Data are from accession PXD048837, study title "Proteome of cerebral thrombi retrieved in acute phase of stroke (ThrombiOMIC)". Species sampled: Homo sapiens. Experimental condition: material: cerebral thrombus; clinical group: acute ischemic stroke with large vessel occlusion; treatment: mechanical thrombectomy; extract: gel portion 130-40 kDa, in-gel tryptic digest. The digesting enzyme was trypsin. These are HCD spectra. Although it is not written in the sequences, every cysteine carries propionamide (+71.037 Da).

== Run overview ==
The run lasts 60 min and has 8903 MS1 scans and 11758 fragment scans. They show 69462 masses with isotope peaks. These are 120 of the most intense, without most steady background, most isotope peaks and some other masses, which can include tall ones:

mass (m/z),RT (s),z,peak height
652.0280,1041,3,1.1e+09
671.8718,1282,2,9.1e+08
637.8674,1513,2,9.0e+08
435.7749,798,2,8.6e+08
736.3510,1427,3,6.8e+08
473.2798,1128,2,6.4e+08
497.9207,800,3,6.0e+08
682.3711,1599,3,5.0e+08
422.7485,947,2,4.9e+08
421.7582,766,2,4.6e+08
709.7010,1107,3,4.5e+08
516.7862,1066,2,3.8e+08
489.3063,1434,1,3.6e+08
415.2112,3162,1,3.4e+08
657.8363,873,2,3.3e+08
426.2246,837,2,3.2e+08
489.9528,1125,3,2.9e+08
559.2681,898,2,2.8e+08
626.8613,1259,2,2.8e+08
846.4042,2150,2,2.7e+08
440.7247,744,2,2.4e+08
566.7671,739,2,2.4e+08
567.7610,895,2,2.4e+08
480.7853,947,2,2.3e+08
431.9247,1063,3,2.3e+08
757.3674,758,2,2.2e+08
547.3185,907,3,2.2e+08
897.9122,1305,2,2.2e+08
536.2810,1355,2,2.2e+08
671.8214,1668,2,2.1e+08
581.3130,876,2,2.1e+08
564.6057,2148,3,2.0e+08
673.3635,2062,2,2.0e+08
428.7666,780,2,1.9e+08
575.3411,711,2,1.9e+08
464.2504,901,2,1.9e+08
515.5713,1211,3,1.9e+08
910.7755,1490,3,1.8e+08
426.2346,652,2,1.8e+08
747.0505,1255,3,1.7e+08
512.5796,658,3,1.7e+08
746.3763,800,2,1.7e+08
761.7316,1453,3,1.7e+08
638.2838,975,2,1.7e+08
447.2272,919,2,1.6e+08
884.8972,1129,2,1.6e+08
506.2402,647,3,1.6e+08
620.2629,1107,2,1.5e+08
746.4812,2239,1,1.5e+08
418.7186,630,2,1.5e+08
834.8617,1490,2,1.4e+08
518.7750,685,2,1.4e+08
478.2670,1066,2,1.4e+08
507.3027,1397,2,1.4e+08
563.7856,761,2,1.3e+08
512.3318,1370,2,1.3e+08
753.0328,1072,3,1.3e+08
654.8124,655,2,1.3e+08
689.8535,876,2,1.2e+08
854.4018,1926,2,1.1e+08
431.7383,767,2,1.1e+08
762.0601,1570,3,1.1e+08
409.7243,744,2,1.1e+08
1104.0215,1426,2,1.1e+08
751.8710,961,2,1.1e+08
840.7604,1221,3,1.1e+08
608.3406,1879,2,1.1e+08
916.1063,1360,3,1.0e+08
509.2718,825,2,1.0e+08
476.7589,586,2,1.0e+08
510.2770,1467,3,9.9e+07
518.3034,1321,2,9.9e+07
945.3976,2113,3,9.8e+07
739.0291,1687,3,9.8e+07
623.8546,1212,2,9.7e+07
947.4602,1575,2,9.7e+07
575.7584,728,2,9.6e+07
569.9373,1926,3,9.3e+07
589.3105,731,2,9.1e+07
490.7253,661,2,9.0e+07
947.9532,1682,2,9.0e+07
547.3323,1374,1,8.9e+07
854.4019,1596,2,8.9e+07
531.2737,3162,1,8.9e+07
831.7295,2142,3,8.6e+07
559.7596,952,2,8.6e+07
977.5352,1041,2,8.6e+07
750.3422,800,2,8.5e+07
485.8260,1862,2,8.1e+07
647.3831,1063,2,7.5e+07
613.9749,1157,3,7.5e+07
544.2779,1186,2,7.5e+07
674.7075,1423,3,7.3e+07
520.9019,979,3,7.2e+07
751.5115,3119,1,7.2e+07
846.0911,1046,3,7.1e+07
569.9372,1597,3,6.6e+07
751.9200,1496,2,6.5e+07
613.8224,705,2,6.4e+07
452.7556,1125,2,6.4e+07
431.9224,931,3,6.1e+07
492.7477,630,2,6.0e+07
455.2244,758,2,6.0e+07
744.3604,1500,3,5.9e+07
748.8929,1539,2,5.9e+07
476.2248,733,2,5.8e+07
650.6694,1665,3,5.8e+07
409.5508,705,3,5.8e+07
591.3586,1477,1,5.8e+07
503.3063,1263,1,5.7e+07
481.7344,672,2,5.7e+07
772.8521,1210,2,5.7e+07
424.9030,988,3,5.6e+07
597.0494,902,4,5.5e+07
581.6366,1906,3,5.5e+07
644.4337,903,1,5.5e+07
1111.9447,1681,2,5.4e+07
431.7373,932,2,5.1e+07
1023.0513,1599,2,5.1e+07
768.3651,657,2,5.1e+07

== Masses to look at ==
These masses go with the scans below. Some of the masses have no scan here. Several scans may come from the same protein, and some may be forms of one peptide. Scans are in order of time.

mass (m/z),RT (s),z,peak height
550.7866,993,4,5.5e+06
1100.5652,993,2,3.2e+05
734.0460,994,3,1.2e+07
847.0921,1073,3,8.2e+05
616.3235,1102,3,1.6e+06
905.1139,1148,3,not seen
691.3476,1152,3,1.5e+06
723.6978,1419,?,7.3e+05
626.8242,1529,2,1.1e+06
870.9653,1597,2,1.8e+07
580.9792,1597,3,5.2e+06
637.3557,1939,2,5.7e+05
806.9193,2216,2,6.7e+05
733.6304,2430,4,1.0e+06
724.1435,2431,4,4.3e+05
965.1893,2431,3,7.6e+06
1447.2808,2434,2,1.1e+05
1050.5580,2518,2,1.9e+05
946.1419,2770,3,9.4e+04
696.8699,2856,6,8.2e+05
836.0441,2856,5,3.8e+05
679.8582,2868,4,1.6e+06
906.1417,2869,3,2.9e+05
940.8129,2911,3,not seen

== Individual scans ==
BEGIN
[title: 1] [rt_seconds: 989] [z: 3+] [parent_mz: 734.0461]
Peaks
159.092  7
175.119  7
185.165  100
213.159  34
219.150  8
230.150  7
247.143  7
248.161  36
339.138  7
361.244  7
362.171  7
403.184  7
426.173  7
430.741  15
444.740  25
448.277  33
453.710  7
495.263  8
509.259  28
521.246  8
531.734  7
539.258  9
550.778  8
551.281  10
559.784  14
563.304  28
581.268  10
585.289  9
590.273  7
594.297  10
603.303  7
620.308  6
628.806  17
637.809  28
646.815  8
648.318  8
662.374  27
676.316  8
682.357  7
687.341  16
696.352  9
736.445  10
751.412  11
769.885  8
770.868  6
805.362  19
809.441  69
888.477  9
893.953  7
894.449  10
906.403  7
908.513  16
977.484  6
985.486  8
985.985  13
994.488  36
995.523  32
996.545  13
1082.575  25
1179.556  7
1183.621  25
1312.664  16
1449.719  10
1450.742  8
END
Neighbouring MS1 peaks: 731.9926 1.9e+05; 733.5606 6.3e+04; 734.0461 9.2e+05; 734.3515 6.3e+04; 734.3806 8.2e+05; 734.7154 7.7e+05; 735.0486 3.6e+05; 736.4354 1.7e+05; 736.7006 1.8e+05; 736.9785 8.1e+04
Peak annotations:
* 185.165 = a2
* 213.159 = b2
* 219.150 = int. VF-CO
* 230.150 = y2-H2O
* 247.143 = int. VF
* 248.161 = y2
* 339.138 = int. SNH
* 361.244 = y3
* 362.171 = int. FVD
* 426.173 = int. SNHS
* 444.740 = b8^2
* 448.277 = y4
* 509.259 = b9^2
* 550.778 = b10-H2O^2
* 551.281 = b10-H2O^2 M+1
* 559.784 = b10^2
* 563.304 = y5
* 594.297 = b11-H2O^2
* 603.303 = b11^2
* 637.809 = b12-H2O^2
* 646.815 = b12^2
* 648.318 = y12-NH3^2
* 662.374 = y6
* 687.341 = b13-H2O^2
* 696.352 = b13^2
* 751.412 = b7
* 769.885 = b14^2
* 809.441 = y7
* 888.477 = b8
* 893.953 = y16^2
* 894.449 = y16^2 M+1
* 908.513 = y8
* 985.486 = y18-H2O^2
* 985.985 = y18-NH3^2
* 994.488 = y18^2
* 1082.575 = y10
* 1183.621 = y11
* 1312.664 = y12
* 1449.719 = y13
Possible identities:
1. LVSNHSLHETSSVFVDSLTK: near certain
From: Filamin-A (FLNA, P21333)

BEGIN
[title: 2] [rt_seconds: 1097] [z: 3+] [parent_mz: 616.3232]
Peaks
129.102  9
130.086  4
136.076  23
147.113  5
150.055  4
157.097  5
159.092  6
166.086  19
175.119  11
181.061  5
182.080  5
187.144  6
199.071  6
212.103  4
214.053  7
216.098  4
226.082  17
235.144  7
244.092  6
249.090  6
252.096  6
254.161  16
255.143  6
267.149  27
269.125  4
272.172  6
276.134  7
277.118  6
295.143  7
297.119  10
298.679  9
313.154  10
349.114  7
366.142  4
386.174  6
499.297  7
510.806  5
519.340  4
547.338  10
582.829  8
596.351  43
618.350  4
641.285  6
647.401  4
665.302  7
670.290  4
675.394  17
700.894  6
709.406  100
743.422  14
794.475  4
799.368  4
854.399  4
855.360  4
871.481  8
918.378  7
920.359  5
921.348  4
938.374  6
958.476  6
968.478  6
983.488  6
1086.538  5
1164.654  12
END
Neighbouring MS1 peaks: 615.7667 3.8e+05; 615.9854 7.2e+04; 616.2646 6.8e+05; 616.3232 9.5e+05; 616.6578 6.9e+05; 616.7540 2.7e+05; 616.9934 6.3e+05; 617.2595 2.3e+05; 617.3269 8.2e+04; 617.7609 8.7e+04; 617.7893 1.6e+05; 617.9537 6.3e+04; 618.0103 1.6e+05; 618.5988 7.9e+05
Peak annotations:
* 175.119 = y1
* 212.103 = int. PN
* 216.098 = a2
* 226.082 = b2-H2O
* 244.092 = b2
* 254.161 = y2-H2O
* 255.143 = y2-NH3
* 272.172 = y2
* 276.134 = int. QF
* 297.119 = b3-H2O
* 298.679 = y5^2
* 499.297 = y4
* 547.338 = int. PRPPV
* 582.829 = y10^2
* 596.351 = y5
* 665.302 = b6-H2O
* 675.394 = int. PRPPVQ
* 700.894 = y12-NH3^2
* 709.406 = y12^2
* 743.422 = y6
* 871.481 = y7
* 958.476 = b9-H2O
* 1086.538 = b10-H2O
* 1164.654 = y10
Possible identities:
1. ENADPRPPVQFPNLPR: near certain
From: Protein DDI1 homolog 2 (DDI2, Q5TDH0)

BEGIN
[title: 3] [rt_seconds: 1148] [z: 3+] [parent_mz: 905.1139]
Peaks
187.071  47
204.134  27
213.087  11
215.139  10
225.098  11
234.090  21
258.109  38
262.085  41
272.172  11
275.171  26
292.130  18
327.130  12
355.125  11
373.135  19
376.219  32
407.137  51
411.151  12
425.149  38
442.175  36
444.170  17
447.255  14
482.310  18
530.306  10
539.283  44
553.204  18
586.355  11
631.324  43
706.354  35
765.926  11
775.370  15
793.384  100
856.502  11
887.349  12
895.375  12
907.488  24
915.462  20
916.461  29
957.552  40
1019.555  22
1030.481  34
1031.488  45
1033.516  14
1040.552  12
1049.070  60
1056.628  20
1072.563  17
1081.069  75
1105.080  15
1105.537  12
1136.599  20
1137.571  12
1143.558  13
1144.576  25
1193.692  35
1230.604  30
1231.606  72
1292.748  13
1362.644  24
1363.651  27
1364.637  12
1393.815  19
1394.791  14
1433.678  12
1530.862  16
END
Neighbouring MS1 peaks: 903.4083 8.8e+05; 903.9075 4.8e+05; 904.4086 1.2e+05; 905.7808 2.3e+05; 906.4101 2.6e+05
Peak annotations:
* 234.090 = a2
* 262.085 = b2
* 272.172 = y2
* 407.137 = b3-H2O
* 425.149 = b3
* 482.310 = y4
* 553.204 = b4
* 765.926 = y14^2
* 856.502 = y8
* 957.552 = y9
* 1049.070 = y20-CH4SO^2
* 1056.628 = y10
* 1072.563 = y20-NH3^2
* 1081.069 = y20^2
* 1136.599 = y21-NH3^2
* 1193.692 = y11
* 1292.748 = y12
* 1393.815 = y13
* 1530.862 = y14
Possible identities:
1. CSYQPTM[Oxidation]EGVHTVHVTFAGVPIPR: near certain
From: Filamin-A (FLNA, P21333)

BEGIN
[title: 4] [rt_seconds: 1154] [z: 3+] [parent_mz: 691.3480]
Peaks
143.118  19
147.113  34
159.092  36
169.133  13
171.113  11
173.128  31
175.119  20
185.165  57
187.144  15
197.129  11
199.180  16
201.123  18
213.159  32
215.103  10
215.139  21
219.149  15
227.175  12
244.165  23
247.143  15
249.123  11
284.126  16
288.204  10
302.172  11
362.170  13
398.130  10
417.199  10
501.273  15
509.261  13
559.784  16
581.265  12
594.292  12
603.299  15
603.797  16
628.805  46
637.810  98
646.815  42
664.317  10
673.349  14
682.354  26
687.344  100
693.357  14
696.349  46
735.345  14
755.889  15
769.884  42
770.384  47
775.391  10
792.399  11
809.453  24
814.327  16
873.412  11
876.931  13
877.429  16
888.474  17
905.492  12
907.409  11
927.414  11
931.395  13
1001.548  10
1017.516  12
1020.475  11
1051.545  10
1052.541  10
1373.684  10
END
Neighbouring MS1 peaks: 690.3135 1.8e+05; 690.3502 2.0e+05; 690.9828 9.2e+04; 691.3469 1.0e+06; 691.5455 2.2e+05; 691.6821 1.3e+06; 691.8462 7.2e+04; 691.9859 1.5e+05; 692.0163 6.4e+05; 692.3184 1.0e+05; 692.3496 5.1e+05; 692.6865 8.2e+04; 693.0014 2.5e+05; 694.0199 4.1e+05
Relative to scan 1, the neutral mass is about 128.09 Da lighter. The peaks in common include scan 1's b2, b8, b9^2, b10^2, b11^2, b12^2, b13^2 and b14^2.
Peak annotations:
* 173.128 = int. SL-CO
* 185.165 = a2
* 201.123 = int. SL
* 213.159 = b2
* 215.103 = int. VD
* 215.139 = y2-H2O
* 219.149 = int. VF-CO
* 247.143 = int. VF
* 302.172 = y3-H2O
* 362.170 = int. FVD
* 417.199 = y4-H2O
* 509.261 = b9^2
* 559.784 = b10^2
* 594.292 = b11-H2O^2
* 603.299 = b11^2
* 603.797 = b11^2 M+1
* 637.810 = b12-H2O^2
* 646.815 = b12^2
* 687.344 = b13-H2O^2
* 696.349 = b13^2
* 769.884 = b14^2
* 770.384 = b14^2 M+1
* 876.931 = b16^2
* 877.429 = b16^2 M+1
* 888.474 = b8
* 1017.516 = b9
* 1373.684 = b13-H2O
Possible identities:
1. LVSNHSLHETSSVFVDSLT: near certain
From: Filamin-A (FLNA, P21333)

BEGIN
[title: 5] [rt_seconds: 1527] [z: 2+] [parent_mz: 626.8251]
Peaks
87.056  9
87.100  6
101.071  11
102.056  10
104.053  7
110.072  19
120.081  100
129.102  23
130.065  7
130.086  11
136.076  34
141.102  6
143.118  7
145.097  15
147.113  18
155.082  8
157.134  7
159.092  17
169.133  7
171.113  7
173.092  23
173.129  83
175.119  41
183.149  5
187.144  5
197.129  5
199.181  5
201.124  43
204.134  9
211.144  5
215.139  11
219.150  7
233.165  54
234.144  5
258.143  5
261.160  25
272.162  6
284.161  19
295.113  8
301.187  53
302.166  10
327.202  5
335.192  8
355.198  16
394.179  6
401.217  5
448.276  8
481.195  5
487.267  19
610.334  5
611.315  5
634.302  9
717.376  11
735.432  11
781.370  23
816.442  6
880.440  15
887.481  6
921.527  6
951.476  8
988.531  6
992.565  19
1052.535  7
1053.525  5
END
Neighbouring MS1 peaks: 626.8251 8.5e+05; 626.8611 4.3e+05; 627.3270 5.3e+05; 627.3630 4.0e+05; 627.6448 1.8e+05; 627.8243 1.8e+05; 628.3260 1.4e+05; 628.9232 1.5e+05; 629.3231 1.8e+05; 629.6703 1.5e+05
Peak annotations:
* 104.053 = imm. M
* 120.081 = imm. F
* 129.102 = y1-H2O
* 130.086 = y1-NH3
* 143.118 = int. AV-CO
* 145.097 = int. TA-CO
* 147.113 = y1
* 155.082 = int. PG
* 159.092 = imm. W
* 171.113 = int. AV
* 173.092 = int. TA
* 173.129 = a2
* 187.144 = int. LT-CO
* 197.129 = int. LT-H2O
* 201.124 = b2
* 204.134 = y2
* 215.139 = int. LT
* 272.162 = int. TAV
* 284.161 = b3-H2O
* 295.113 = int. FM[Oxidation]
* 301.187 = y3
* 355.198 = b4-H2O
* 394.179 = int. VFM[Oxidation]
* 487.267 = y4
* 634.302 = y5
* 717.376 = y6-CH4SO
* 781.370 = y6
* 816.442 = y7-CH4SO
* 880.440 = y7
* 887.481 = y8-CH4SO
* 951.476 = y8
* 988.531 = y9-CH4SO
Possible identities:
1. SLTAVFM[Oxidation]WPGK: near certain
From: Equilibrative nucleoside transporter 1 (SLC29A1, Q99808)
Likely also present: FLASVSTVLTSK, charge 2, m/z 626.86; its peaks: y2 234.144, b2 261.160, y3 335.192, y4 448.276, y9 921.527, y10 992.565

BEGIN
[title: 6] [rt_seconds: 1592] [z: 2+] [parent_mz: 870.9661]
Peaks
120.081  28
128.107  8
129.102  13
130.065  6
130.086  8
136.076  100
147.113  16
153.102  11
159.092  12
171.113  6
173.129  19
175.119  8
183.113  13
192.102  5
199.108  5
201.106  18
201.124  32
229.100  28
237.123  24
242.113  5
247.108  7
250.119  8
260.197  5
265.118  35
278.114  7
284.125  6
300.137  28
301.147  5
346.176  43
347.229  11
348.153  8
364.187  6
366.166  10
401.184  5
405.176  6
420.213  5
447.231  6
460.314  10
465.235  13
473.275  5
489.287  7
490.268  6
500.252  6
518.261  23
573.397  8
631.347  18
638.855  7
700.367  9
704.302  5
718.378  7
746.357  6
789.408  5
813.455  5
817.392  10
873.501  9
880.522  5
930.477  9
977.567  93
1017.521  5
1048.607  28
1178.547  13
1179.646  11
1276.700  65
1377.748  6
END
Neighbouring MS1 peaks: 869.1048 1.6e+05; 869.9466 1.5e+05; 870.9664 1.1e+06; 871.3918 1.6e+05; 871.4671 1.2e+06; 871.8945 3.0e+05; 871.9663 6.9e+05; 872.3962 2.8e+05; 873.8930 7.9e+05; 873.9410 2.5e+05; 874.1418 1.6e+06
Peak annotations:
* 129.102 = y1-H2O
* 130.086 = y1-NH3
* 136.076 = imm. Y
* 147.113 = y1
* 171.113 = int. TP-CO
* 173.129 = a2
* 183.113 = b2-H2O
* 199.108 = int. TP
* 201.106 = int. PM-CO
* 201.124 = b2
* 229.100 = int. PM
* 237.123 = int. TY-CO
* 242.113 = int. PGS
* 247.108 = int. TY-H2O
* 260.197 = y2
* 265.118 = int. TY
* 300.137 = int. PMA
* 346.176 = b3-H2O
* 347.229 = y3
* 348.153 = int. TYT-H2O
* 364.187 = b3
* 366.166 = int. TYT
* 401.184 = int. TPMA
* 405.176 = int. PGSY
* 460.314 = y4
* 465.235 = b4
* 489.287 = y9^2
* 518.261 = int. PGSYL
* 573.397 = y5
* 631.347 = int. PGSYLI
* 638.855 = y12^2
* 746.357 = b7-H2O
* 880.522 = y8
* 977.567 = y9
* 1048.607 = y10
* 1179.646 = y11
* 1276.700 = y12
* 1377.748 = y13
Possible identities:
1. VTYTPMAPGSYLISIK: near certain
From: Filamin-A (FLNA, P21333)

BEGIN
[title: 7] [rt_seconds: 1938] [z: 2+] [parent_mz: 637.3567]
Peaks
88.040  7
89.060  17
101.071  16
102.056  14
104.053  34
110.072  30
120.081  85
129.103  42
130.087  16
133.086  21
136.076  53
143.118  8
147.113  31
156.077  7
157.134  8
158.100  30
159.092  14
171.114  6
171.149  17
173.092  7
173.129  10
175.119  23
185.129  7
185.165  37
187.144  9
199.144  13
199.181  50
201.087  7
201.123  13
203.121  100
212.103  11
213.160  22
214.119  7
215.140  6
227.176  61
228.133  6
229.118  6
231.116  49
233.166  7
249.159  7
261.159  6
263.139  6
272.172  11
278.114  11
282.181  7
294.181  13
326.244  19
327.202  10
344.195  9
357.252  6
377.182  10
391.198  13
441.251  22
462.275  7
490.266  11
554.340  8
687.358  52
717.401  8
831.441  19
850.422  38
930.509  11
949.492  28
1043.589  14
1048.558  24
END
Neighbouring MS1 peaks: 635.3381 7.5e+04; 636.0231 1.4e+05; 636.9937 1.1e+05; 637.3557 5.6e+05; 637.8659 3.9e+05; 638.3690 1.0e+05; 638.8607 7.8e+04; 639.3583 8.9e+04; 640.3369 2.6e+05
Peak annotations:
* 104.053 = imm. M
* 120.081 = imm. F
* 129.103 = y1-H2O
* 130.087 = y1-NH3
* 136.076 = imm. Y
* 147.113 = y1
* 203.121 = a2
* 231.116 = b2
* 294.181 = y2
* 327.202 = int. LVN
* 344.195 = b3
* 377.182 = int. VNY
* 391.198 = int. NYI
* 441.251 = y3
* 490.266 = int. LVNY
* 554.340 = y4
* 717.401 = y5
* 831.441 = y6
* 930.509 = y7
* 1043.589 = y8
Possible identities:
1. MVLVNYIFFK: near certain
From: Alpha-1-antichymotrypsin (SERPINA3, P01011)

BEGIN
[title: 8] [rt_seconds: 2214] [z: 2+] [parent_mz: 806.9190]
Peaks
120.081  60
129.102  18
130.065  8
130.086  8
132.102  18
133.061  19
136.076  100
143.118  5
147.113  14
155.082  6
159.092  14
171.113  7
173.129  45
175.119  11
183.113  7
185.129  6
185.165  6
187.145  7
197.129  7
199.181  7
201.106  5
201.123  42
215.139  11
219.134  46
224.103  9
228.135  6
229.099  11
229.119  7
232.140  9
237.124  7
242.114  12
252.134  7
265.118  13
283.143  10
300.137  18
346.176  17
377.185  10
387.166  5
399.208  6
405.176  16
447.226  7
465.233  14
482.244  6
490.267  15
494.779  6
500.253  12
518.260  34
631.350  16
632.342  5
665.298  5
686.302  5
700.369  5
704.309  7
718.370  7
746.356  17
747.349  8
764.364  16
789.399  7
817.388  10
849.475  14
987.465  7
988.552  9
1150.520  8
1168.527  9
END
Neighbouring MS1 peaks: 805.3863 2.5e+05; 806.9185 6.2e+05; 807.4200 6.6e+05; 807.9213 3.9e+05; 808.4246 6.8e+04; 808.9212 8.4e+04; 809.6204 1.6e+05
Compared with scan 6, the neutral mass is about 128.09 Da lighter. Shared peaks include scan 6's b2 and b4. Shifted by that mass: scan 6's y2 to 132.102 (y1 here), y3 to 219.134 (y2 here), y9 to 849.475 (y8 here).
Peak annotations:
* 132.102 = y1
* 136.076 = imm. Y
* 155.082 = int. PG
* 173.129 = a2
* 183.113 = b2-H2O
* 201.106 = int. PM-CO
* 201.123 = b2
* 219.134 = y2
* 224.103 = int. PGS-H2O
* 229.099 = int. PM
* 237.124 = int. TY-CO
* 242.114 = int. PGS
* 265.118 = int. TY
* 300.137 = int. PMA
* 346.176 = b3-H2O
* 405.176 = int. PGSY
* 447.226 = b4-H2O
* 465.233 = b4
* 518.260 = int. PGSYL
* 746.356 = b7-H2O
* 764.364 = b7
* 849.475 = y8
* 987.465 = b10-H2O
* 1150.520 = b11-H2O
* 1168.527 = b11
Possible identities:
1. VTYTPMAPGSYLISI: very likely
From: Filamin-A (FLNA, P21333)

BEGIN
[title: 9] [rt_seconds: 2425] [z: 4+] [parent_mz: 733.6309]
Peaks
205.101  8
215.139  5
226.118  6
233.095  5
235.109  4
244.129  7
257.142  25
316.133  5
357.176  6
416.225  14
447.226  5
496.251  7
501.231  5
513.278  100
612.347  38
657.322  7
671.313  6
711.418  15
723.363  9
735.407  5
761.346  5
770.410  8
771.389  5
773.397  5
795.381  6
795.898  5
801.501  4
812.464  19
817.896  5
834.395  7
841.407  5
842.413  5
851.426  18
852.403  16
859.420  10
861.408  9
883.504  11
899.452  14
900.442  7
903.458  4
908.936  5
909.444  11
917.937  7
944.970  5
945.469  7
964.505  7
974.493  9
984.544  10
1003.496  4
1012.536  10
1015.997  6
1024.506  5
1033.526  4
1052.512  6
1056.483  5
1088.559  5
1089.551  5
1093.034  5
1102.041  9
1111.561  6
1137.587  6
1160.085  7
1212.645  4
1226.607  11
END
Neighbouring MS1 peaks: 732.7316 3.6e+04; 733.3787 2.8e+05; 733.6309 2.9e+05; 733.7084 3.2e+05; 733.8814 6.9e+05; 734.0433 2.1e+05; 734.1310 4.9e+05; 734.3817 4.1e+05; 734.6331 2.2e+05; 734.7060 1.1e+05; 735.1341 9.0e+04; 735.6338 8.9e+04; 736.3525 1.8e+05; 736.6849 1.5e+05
Peak annotations:
* 215.139 = int. LT
* 226.118 = b3-H2O
* 244.129 = b3
* 257.142 = y5^2
* 416.225 = y4
* 496.251 = y5-NH3
* 501.231 = b6
* 513.278 = y5
* 612.347 = y6
* 711.418 = y7
* 773.397 = y15-H2O^2
* 812.464 = y8
* 883.504 = y9
* 984.544 = y10
Possible identities:
1. VGSAADIPINISETDLSLLTATVVPPSGR + a calcium ion in place of two protons (+37.947 Da) (site open): toss-up
From: Filamin-A (FLNA, P21333), if the peptide is right

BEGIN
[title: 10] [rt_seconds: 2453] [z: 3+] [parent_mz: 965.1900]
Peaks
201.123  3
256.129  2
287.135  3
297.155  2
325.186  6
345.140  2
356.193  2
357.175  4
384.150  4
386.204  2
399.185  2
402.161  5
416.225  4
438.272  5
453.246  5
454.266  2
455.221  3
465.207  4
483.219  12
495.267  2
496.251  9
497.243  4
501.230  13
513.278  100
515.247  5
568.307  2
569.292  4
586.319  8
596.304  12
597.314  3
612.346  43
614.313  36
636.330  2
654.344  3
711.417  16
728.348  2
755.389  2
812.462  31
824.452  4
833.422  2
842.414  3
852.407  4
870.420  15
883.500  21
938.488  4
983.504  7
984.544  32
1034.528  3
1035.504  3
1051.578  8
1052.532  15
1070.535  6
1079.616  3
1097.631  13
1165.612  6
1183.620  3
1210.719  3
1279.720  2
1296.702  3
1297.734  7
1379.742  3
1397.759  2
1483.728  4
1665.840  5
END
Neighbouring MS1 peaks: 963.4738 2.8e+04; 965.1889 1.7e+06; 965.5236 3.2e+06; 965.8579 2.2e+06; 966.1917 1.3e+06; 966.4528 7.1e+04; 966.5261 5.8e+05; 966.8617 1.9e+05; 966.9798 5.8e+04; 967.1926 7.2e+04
Peak annotations:
* 201.123 = int. IS
* 287.135 = int. GSAA
* 297.155 = b4-H2O
* 325.186 = int. PIN
* 345.140 = int. SAAD
* 386.204 = b5
* 416.225 = y4
* 438.272 = int. IPIN
* 483.219 = b6-H2O
* 495.267 = y5-H2O
* 496.251 = y5-NH3
* 501.230 = b6
* 513.278 = y5
* 586.319 = a7
* 596.304 = b7-H2O
* 612.346 = y6
* 614.313 = b7
* 654.344 = int. PINISE
* 711.417 = y7
* 812.462 = y8
* 824.452 = b9
* 883.500 = y9
* 938.488 = b10
* 984.544 = y10
* 1051.578 = b11
* 1079.616 = y11-H2O
* 1097.631 = y11
* 1210.719 = y12
* 1483.728 = b15
* 1665.840 = b17-H2O
Possible identities:
1. VGSAADIPINISETDLSLLTATVVPPSGR: near certain
From: Filamin-A (FLNA, P21333)

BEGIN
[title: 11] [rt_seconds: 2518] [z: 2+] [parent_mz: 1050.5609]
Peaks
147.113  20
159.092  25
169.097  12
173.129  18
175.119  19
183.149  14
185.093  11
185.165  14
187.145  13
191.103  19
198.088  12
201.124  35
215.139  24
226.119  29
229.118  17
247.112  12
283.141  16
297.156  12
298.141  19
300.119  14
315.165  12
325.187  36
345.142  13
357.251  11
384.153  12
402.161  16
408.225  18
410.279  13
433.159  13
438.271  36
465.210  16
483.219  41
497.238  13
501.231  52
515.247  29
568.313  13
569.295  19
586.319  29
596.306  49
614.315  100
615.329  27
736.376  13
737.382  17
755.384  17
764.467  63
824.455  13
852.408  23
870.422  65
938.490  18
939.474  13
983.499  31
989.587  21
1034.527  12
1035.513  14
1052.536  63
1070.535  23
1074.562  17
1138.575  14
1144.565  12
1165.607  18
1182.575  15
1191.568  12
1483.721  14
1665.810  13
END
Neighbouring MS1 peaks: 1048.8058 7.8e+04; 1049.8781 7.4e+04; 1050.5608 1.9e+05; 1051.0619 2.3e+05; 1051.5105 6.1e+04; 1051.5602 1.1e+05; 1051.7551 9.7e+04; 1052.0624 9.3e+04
Compared with scan 10, this peptide measures about 793.44 Da lighter. Shared peaks include that scan's b6, b7, b9, b10 and b15. Moved by the same mass: that scan's y10 to 191.103 (y2 here).
Peak annotations:
* 191.103 = y2
* 226.119 = b3-H2O
* 297.156 = b4-H2O
* 315.165 = b4
* 325.187 = int. PIN
* 345.142 = int. SAAD
* 433.159 = int. SETD
* 438.271 = int. IPIN
* 483.219 = b6-H2O
* 501.231 = b6
* 586.319 = a7
* 596.306 = b7-H2O
* 614.315 = b7
* 824.455 = b9
* 938.490 = b10
* 1483.721 = b15
* 1665.810 = b17-H2O
Possible identities:
1. VGSAADIPINISETDLSLLTA: very likely
From: Filamin-A (FLNA, P21333)

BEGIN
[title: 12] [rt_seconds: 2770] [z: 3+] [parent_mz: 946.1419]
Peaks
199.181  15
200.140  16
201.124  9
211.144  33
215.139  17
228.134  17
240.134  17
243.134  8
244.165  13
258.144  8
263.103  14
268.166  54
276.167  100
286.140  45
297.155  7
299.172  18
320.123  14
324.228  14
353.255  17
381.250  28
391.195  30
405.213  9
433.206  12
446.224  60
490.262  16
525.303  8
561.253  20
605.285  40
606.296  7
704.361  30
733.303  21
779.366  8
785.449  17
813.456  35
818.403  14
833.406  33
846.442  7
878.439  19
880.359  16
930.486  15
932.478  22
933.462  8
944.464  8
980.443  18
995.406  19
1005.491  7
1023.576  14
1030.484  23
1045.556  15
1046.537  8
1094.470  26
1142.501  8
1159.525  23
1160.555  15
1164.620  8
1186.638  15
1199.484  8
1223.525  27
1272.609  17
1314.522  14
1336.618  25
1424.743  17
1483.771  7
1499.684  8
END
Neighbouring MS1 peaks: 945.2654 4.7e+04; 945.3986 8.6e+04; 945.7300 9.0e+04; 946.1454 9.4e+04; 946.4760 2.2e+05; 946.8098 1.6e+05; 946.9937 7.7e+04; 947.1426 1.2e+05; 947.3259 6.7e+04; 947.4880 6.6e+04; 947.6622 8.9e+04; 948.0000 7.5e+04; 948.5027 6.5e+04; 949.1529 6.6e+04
Peak annotations:
* 258.144 = a3
* 268.166 = int. PGL
* 276.167 = y2
* 286.140 = b3
* 324.228 = int. LIP
* 381.250 = int. PGLI
* 391.195 = y3
* 405.213 = a4
* 433.206 = b4
* 490.262 = y4
* 525.303 = int. PILNS
* 605.285 = y5
* 704.361 = y6
* 813.456 = b8
* 833.406 = y7
* 980.443 = y8
* 1023.576 = b10
* 1030.484 = y9-CH4SO
* 1094.470 = y9
* 1159.525 = y10-CH4SO
* 1223.525 = y10
* 1272.609 = y11-CH4SO
* 1336.618 = y11
* 1483.771 = b14-NH3
* 1499.684 = y12
Possible identities:
1. EGVFPGLIPILNSYLENM[Oxidation]EVDVDTR: near certain
From: Glutamate--cysteine ligase catalytic subunit (GCLC, P48506)

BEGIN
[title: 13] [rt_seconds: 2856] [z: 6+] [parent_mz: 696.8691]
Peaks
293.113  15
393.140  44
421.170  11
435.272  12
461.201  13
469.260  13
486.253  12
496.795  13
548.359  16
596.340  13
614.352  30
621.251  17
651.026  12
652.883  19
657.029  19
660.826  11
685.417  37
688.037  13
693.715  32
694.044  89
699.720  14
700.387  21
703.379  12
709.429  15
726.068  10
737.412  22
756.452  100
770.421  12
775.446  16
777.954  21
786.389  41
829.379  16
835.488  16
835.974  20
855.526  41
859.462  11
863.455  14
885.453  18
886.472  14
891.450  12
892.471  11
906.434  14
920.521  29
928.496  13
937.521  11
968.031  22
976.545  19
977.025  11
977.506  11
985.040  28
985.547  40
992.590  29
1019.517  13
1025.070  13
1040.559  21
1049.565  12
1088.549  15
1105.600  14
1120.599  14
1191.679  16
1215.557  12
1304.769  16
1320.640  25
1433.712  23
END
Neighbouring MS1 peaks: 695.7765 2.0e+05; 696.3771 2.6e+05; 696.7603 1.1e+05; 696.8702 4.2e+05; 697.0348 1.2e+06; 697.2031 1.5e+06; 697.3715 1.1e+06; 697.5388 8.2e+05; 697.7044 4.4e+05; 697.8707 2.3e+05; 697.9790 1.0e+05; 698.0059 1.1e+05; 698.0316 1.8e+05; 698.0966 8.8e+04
Peak annotations:
* 293.113 = int. YE
* 393.140 = b3
* 421.170 = int. YEQ
* 435.272 = y3
* 469.260 = int. AHLF
* 486.253 = int. IDKE
* 496.795 = y8^2
* 548.359 = y4
* 596.340 = y10^2
* 621.251 = b5
* 652.883 = y11^2
* 657.029 = y17^3
* 660.826 = b11^2
* 685.417 = y5
* 694.044 = p-NH3^6
* 699.720 = y18^3
* 709.429 = y12^2
* 737.412 = y19^3
* 756.452 = y6
* 777.954 = y13^2
* 855.526 = y7
* 920.521 = y16^2
* 976.545 = y17-NH3^2
* 985.040 = y17^2
* 985.547 = y17^2 M+1
* 992.590 = y8
* 1019.517 = b26^3
* 1040.559 = y18-NH3^2
* 1105.600 = y19^2
* 1191.679 = y10
* 1304.769 = y11
* 1320.640 = b11
* 1433.712 = b12
Possible identities:
1. YNDIDLTIDKEIYEQLLQEGIDHLLAQHVAHLFIR: near certain
From: Glutamate--cysteine ligase catalytic subunit (GCLC, P48506)

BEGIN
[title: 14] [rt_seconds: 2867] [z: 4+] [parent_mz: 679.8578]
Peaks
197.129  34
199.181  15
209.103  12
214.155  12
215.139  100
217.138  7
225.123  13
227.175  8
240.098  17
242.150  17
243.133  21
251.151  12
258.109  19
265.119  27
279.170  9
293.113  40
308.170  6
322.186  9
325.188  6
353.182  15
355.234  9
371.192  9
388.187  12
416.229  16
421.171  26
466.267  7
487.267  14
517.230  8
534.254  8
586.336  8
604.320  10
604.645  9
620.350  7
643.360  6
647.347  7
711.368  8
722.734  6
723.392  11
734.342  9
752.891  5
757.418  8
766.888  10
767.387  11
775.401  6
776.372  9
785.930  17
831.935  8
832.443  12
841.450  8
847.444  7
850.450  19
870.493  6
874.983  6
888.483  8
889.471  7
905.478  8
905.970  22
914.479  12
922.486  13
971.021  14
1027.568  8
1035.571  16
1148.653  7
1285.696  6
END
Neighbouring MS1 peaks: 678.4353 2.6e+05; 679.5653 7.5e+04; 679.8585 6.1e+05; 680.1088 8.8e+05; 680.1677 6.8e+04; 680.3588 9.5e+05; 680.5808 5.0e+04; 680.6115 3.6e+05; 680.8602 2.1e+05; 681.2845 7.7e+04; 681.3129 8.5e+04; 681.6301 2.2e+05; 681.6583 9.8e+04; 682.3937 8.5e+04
Peak annotations:
* 199.181 = int. LL-CO
* 209.103 = int. AH
* 214.155 = int. QL-CO
* 215.139 = a2
* 225.123 = b2-H2O
* 227.175 = int. LL
* 240.098 = int. EQ-H2O
* 242.150 = int. QL
* 243.133 = b2
* 251.151 = int. HL
* 258.109 = int. EQ
* 265.119 = int. YE-CO
* 279.170 = y2
* 293.113 = int. YE
* 308.170 = y8^3
* 322.186 = int. AHL
* 353.182 = int. EQL-H2O
* 355.234 = int. QLL
* 371.192 = int. EQL
* 388.187 = b3-H2O
* 416.229 = y3
* 421.171 = int. YEQ
* 487.267 = y4
* 517.230 = b4-H2O
* 534.254 = int. IYEQ
* 586.336 = y5
* 643.360 = y11^2
* 723.392 = y6
* 757.418 = y13^2
* 776.372 = b6
* 785.930 = y14^2
* 841.450 = y15-H2O^2
* 850.450 = y15^2
* 889.471 = b7
* 905.478 = y8-NH3
* 905.970 = y16-NH3^2
* 914.479 = y16^2
* 922.486 = y8
* 971.021 = y17^2
* 1027.568 = y18^2
* 1035.571 = y9
* 1148.653 = y10
Possible identities:
1. EIYEQLLQEGIDHLLAQHVAHLF: near certain
From: Glutamate--cysteine ligase catalytic subunit (GCLC, P48506)

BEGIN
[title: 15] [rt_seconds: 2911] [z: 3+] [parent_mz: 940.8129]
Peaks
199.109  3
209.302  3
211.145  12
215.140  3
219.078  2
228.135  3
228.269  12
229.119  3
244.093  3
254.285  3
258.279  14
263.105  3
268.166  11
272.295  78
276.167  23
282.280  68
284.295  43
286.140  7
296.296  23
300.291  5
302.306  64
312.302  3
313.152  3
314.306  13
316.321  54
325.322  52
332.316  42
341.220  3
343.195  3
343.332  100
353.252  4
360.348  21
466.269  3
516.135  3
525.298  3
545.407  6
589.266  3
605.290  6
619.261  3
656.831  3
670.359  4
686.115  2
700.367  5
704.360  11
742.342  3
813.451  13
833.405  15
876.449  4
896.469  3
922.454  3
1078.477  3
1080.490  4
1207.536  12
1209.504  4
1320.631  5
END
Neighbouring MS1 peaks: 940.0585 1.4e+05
Against scan 12, this peptide measures about 15.99 Da lighter. Shared peaks include that scan's b3, b8, y2, y5, y6 and y7. Shifted by that mass: that scan's y9 to 1078.477, y10 to 1207.536.
Peak annotations:
* 276.167 = y2
* 286.140 = b3
* 605.290 = y5
* 700.367 = b7
* 704.360 = y6
* 742.342 = y12^2
* 813.451 = b8
* 833.405 = y7
* 1078.477 = y9
* 1207.536 = y10
Possible identities:
1. EGVFPGLIPILNSYLENMEVDVDTR: very likely
From: Glutamate--cysteine ligase catalytic subunit (GCLC, P48506)

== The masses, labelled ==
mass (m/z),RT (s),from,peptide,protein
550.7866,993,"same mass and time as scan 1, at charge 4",LVSNHSLHETSSVFVDSLTK,FLNA
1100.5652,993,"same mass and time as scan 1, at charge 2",LVSNHSLHETSSVFVDSLTK,FLNA
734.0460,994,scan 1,LVSNHSLHETSSVFVDSLTK,FLNA
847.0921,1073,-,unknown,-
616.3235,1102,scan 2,ENADPRPPVQFPNLPR,DDI2
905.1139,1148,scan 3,CSYQPTM[Oxidation]EGVHTVHVTFAGVPIPR,FLNA
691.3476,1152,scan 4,LVSNHSLHETSSVFVDSLT,FLNA
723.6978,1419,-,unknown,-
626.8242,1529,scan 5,SLTAVFM[Oxidation]WPGK,SLC29A1
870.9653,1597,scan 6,VTYTPMAPGSYLISIK,FLNA
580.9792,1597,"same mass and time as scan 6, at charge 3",VTYTPMAPGSYLISIK,FLNA
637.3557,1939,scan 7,MVLVNYIFFK,SERPINA3
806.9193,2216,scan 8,VTYTPMAPGSYLISI,FLNA
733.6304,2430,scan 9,VGSAADIPINISETDLSLLTATVVPPSGR with a calcium ion in place of two protons (+37.947 Da) (unlocalised) (only a guess),"FLNA, if the peptide is right"
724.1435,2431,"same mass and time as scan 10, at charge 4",VGSAADIPINISETDLSLLTATVVPPSGR,FLNA
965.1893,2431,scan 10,VGSAADIPINISETDLSLLTATVVPPSGR,FLNA
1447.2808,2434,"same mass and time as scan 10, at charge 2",VGSAADIPINISETDLSLLTATVVPPSGR,FLNA
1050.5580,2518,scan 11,VGSAADIPINISETDLSLLTA,FLNA
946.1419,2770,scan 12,EGVFPGLIPILNSYLENM[Oxidation]EVDVDTR,GCLC
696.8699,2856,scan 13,YNDIDLTIDKEIYEQLLQEGIDHLLAQHVAHLFIR,GCLC
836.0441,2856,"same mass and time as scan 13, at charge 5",YNDIDLTIDKEIYEQLLQEGIDHLLAQHVAHLFIR,GCLC
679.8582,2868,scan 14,EIYEQLLQEGIDHLLAQHVAHLF,GCLC
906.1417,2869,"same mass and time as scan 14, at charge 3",EIYEQLLQEGIDHLLAQHVAHLF,GCLC
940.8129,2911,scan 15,EGVFPGLIPILNSYLENMEVDVDTR,GCLC

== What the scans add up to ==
- Scans 1, 3, 4, 6, 8, 10 and 11: 7 peptides of Filamin-A (FLNA, P21333). These scans cover residues 444-467, 1965-1993, 2485-2500 and 2521-2540 of its 2647 residues. Scan 9 may belong here too.
- Scans 12, 13, 14 and 15: 3 peptides of Glutamate--cysteine ligase catalytic subunit (GCLC, P48506). These scans cover residues 343-377 and 528-552 of its 637 residues.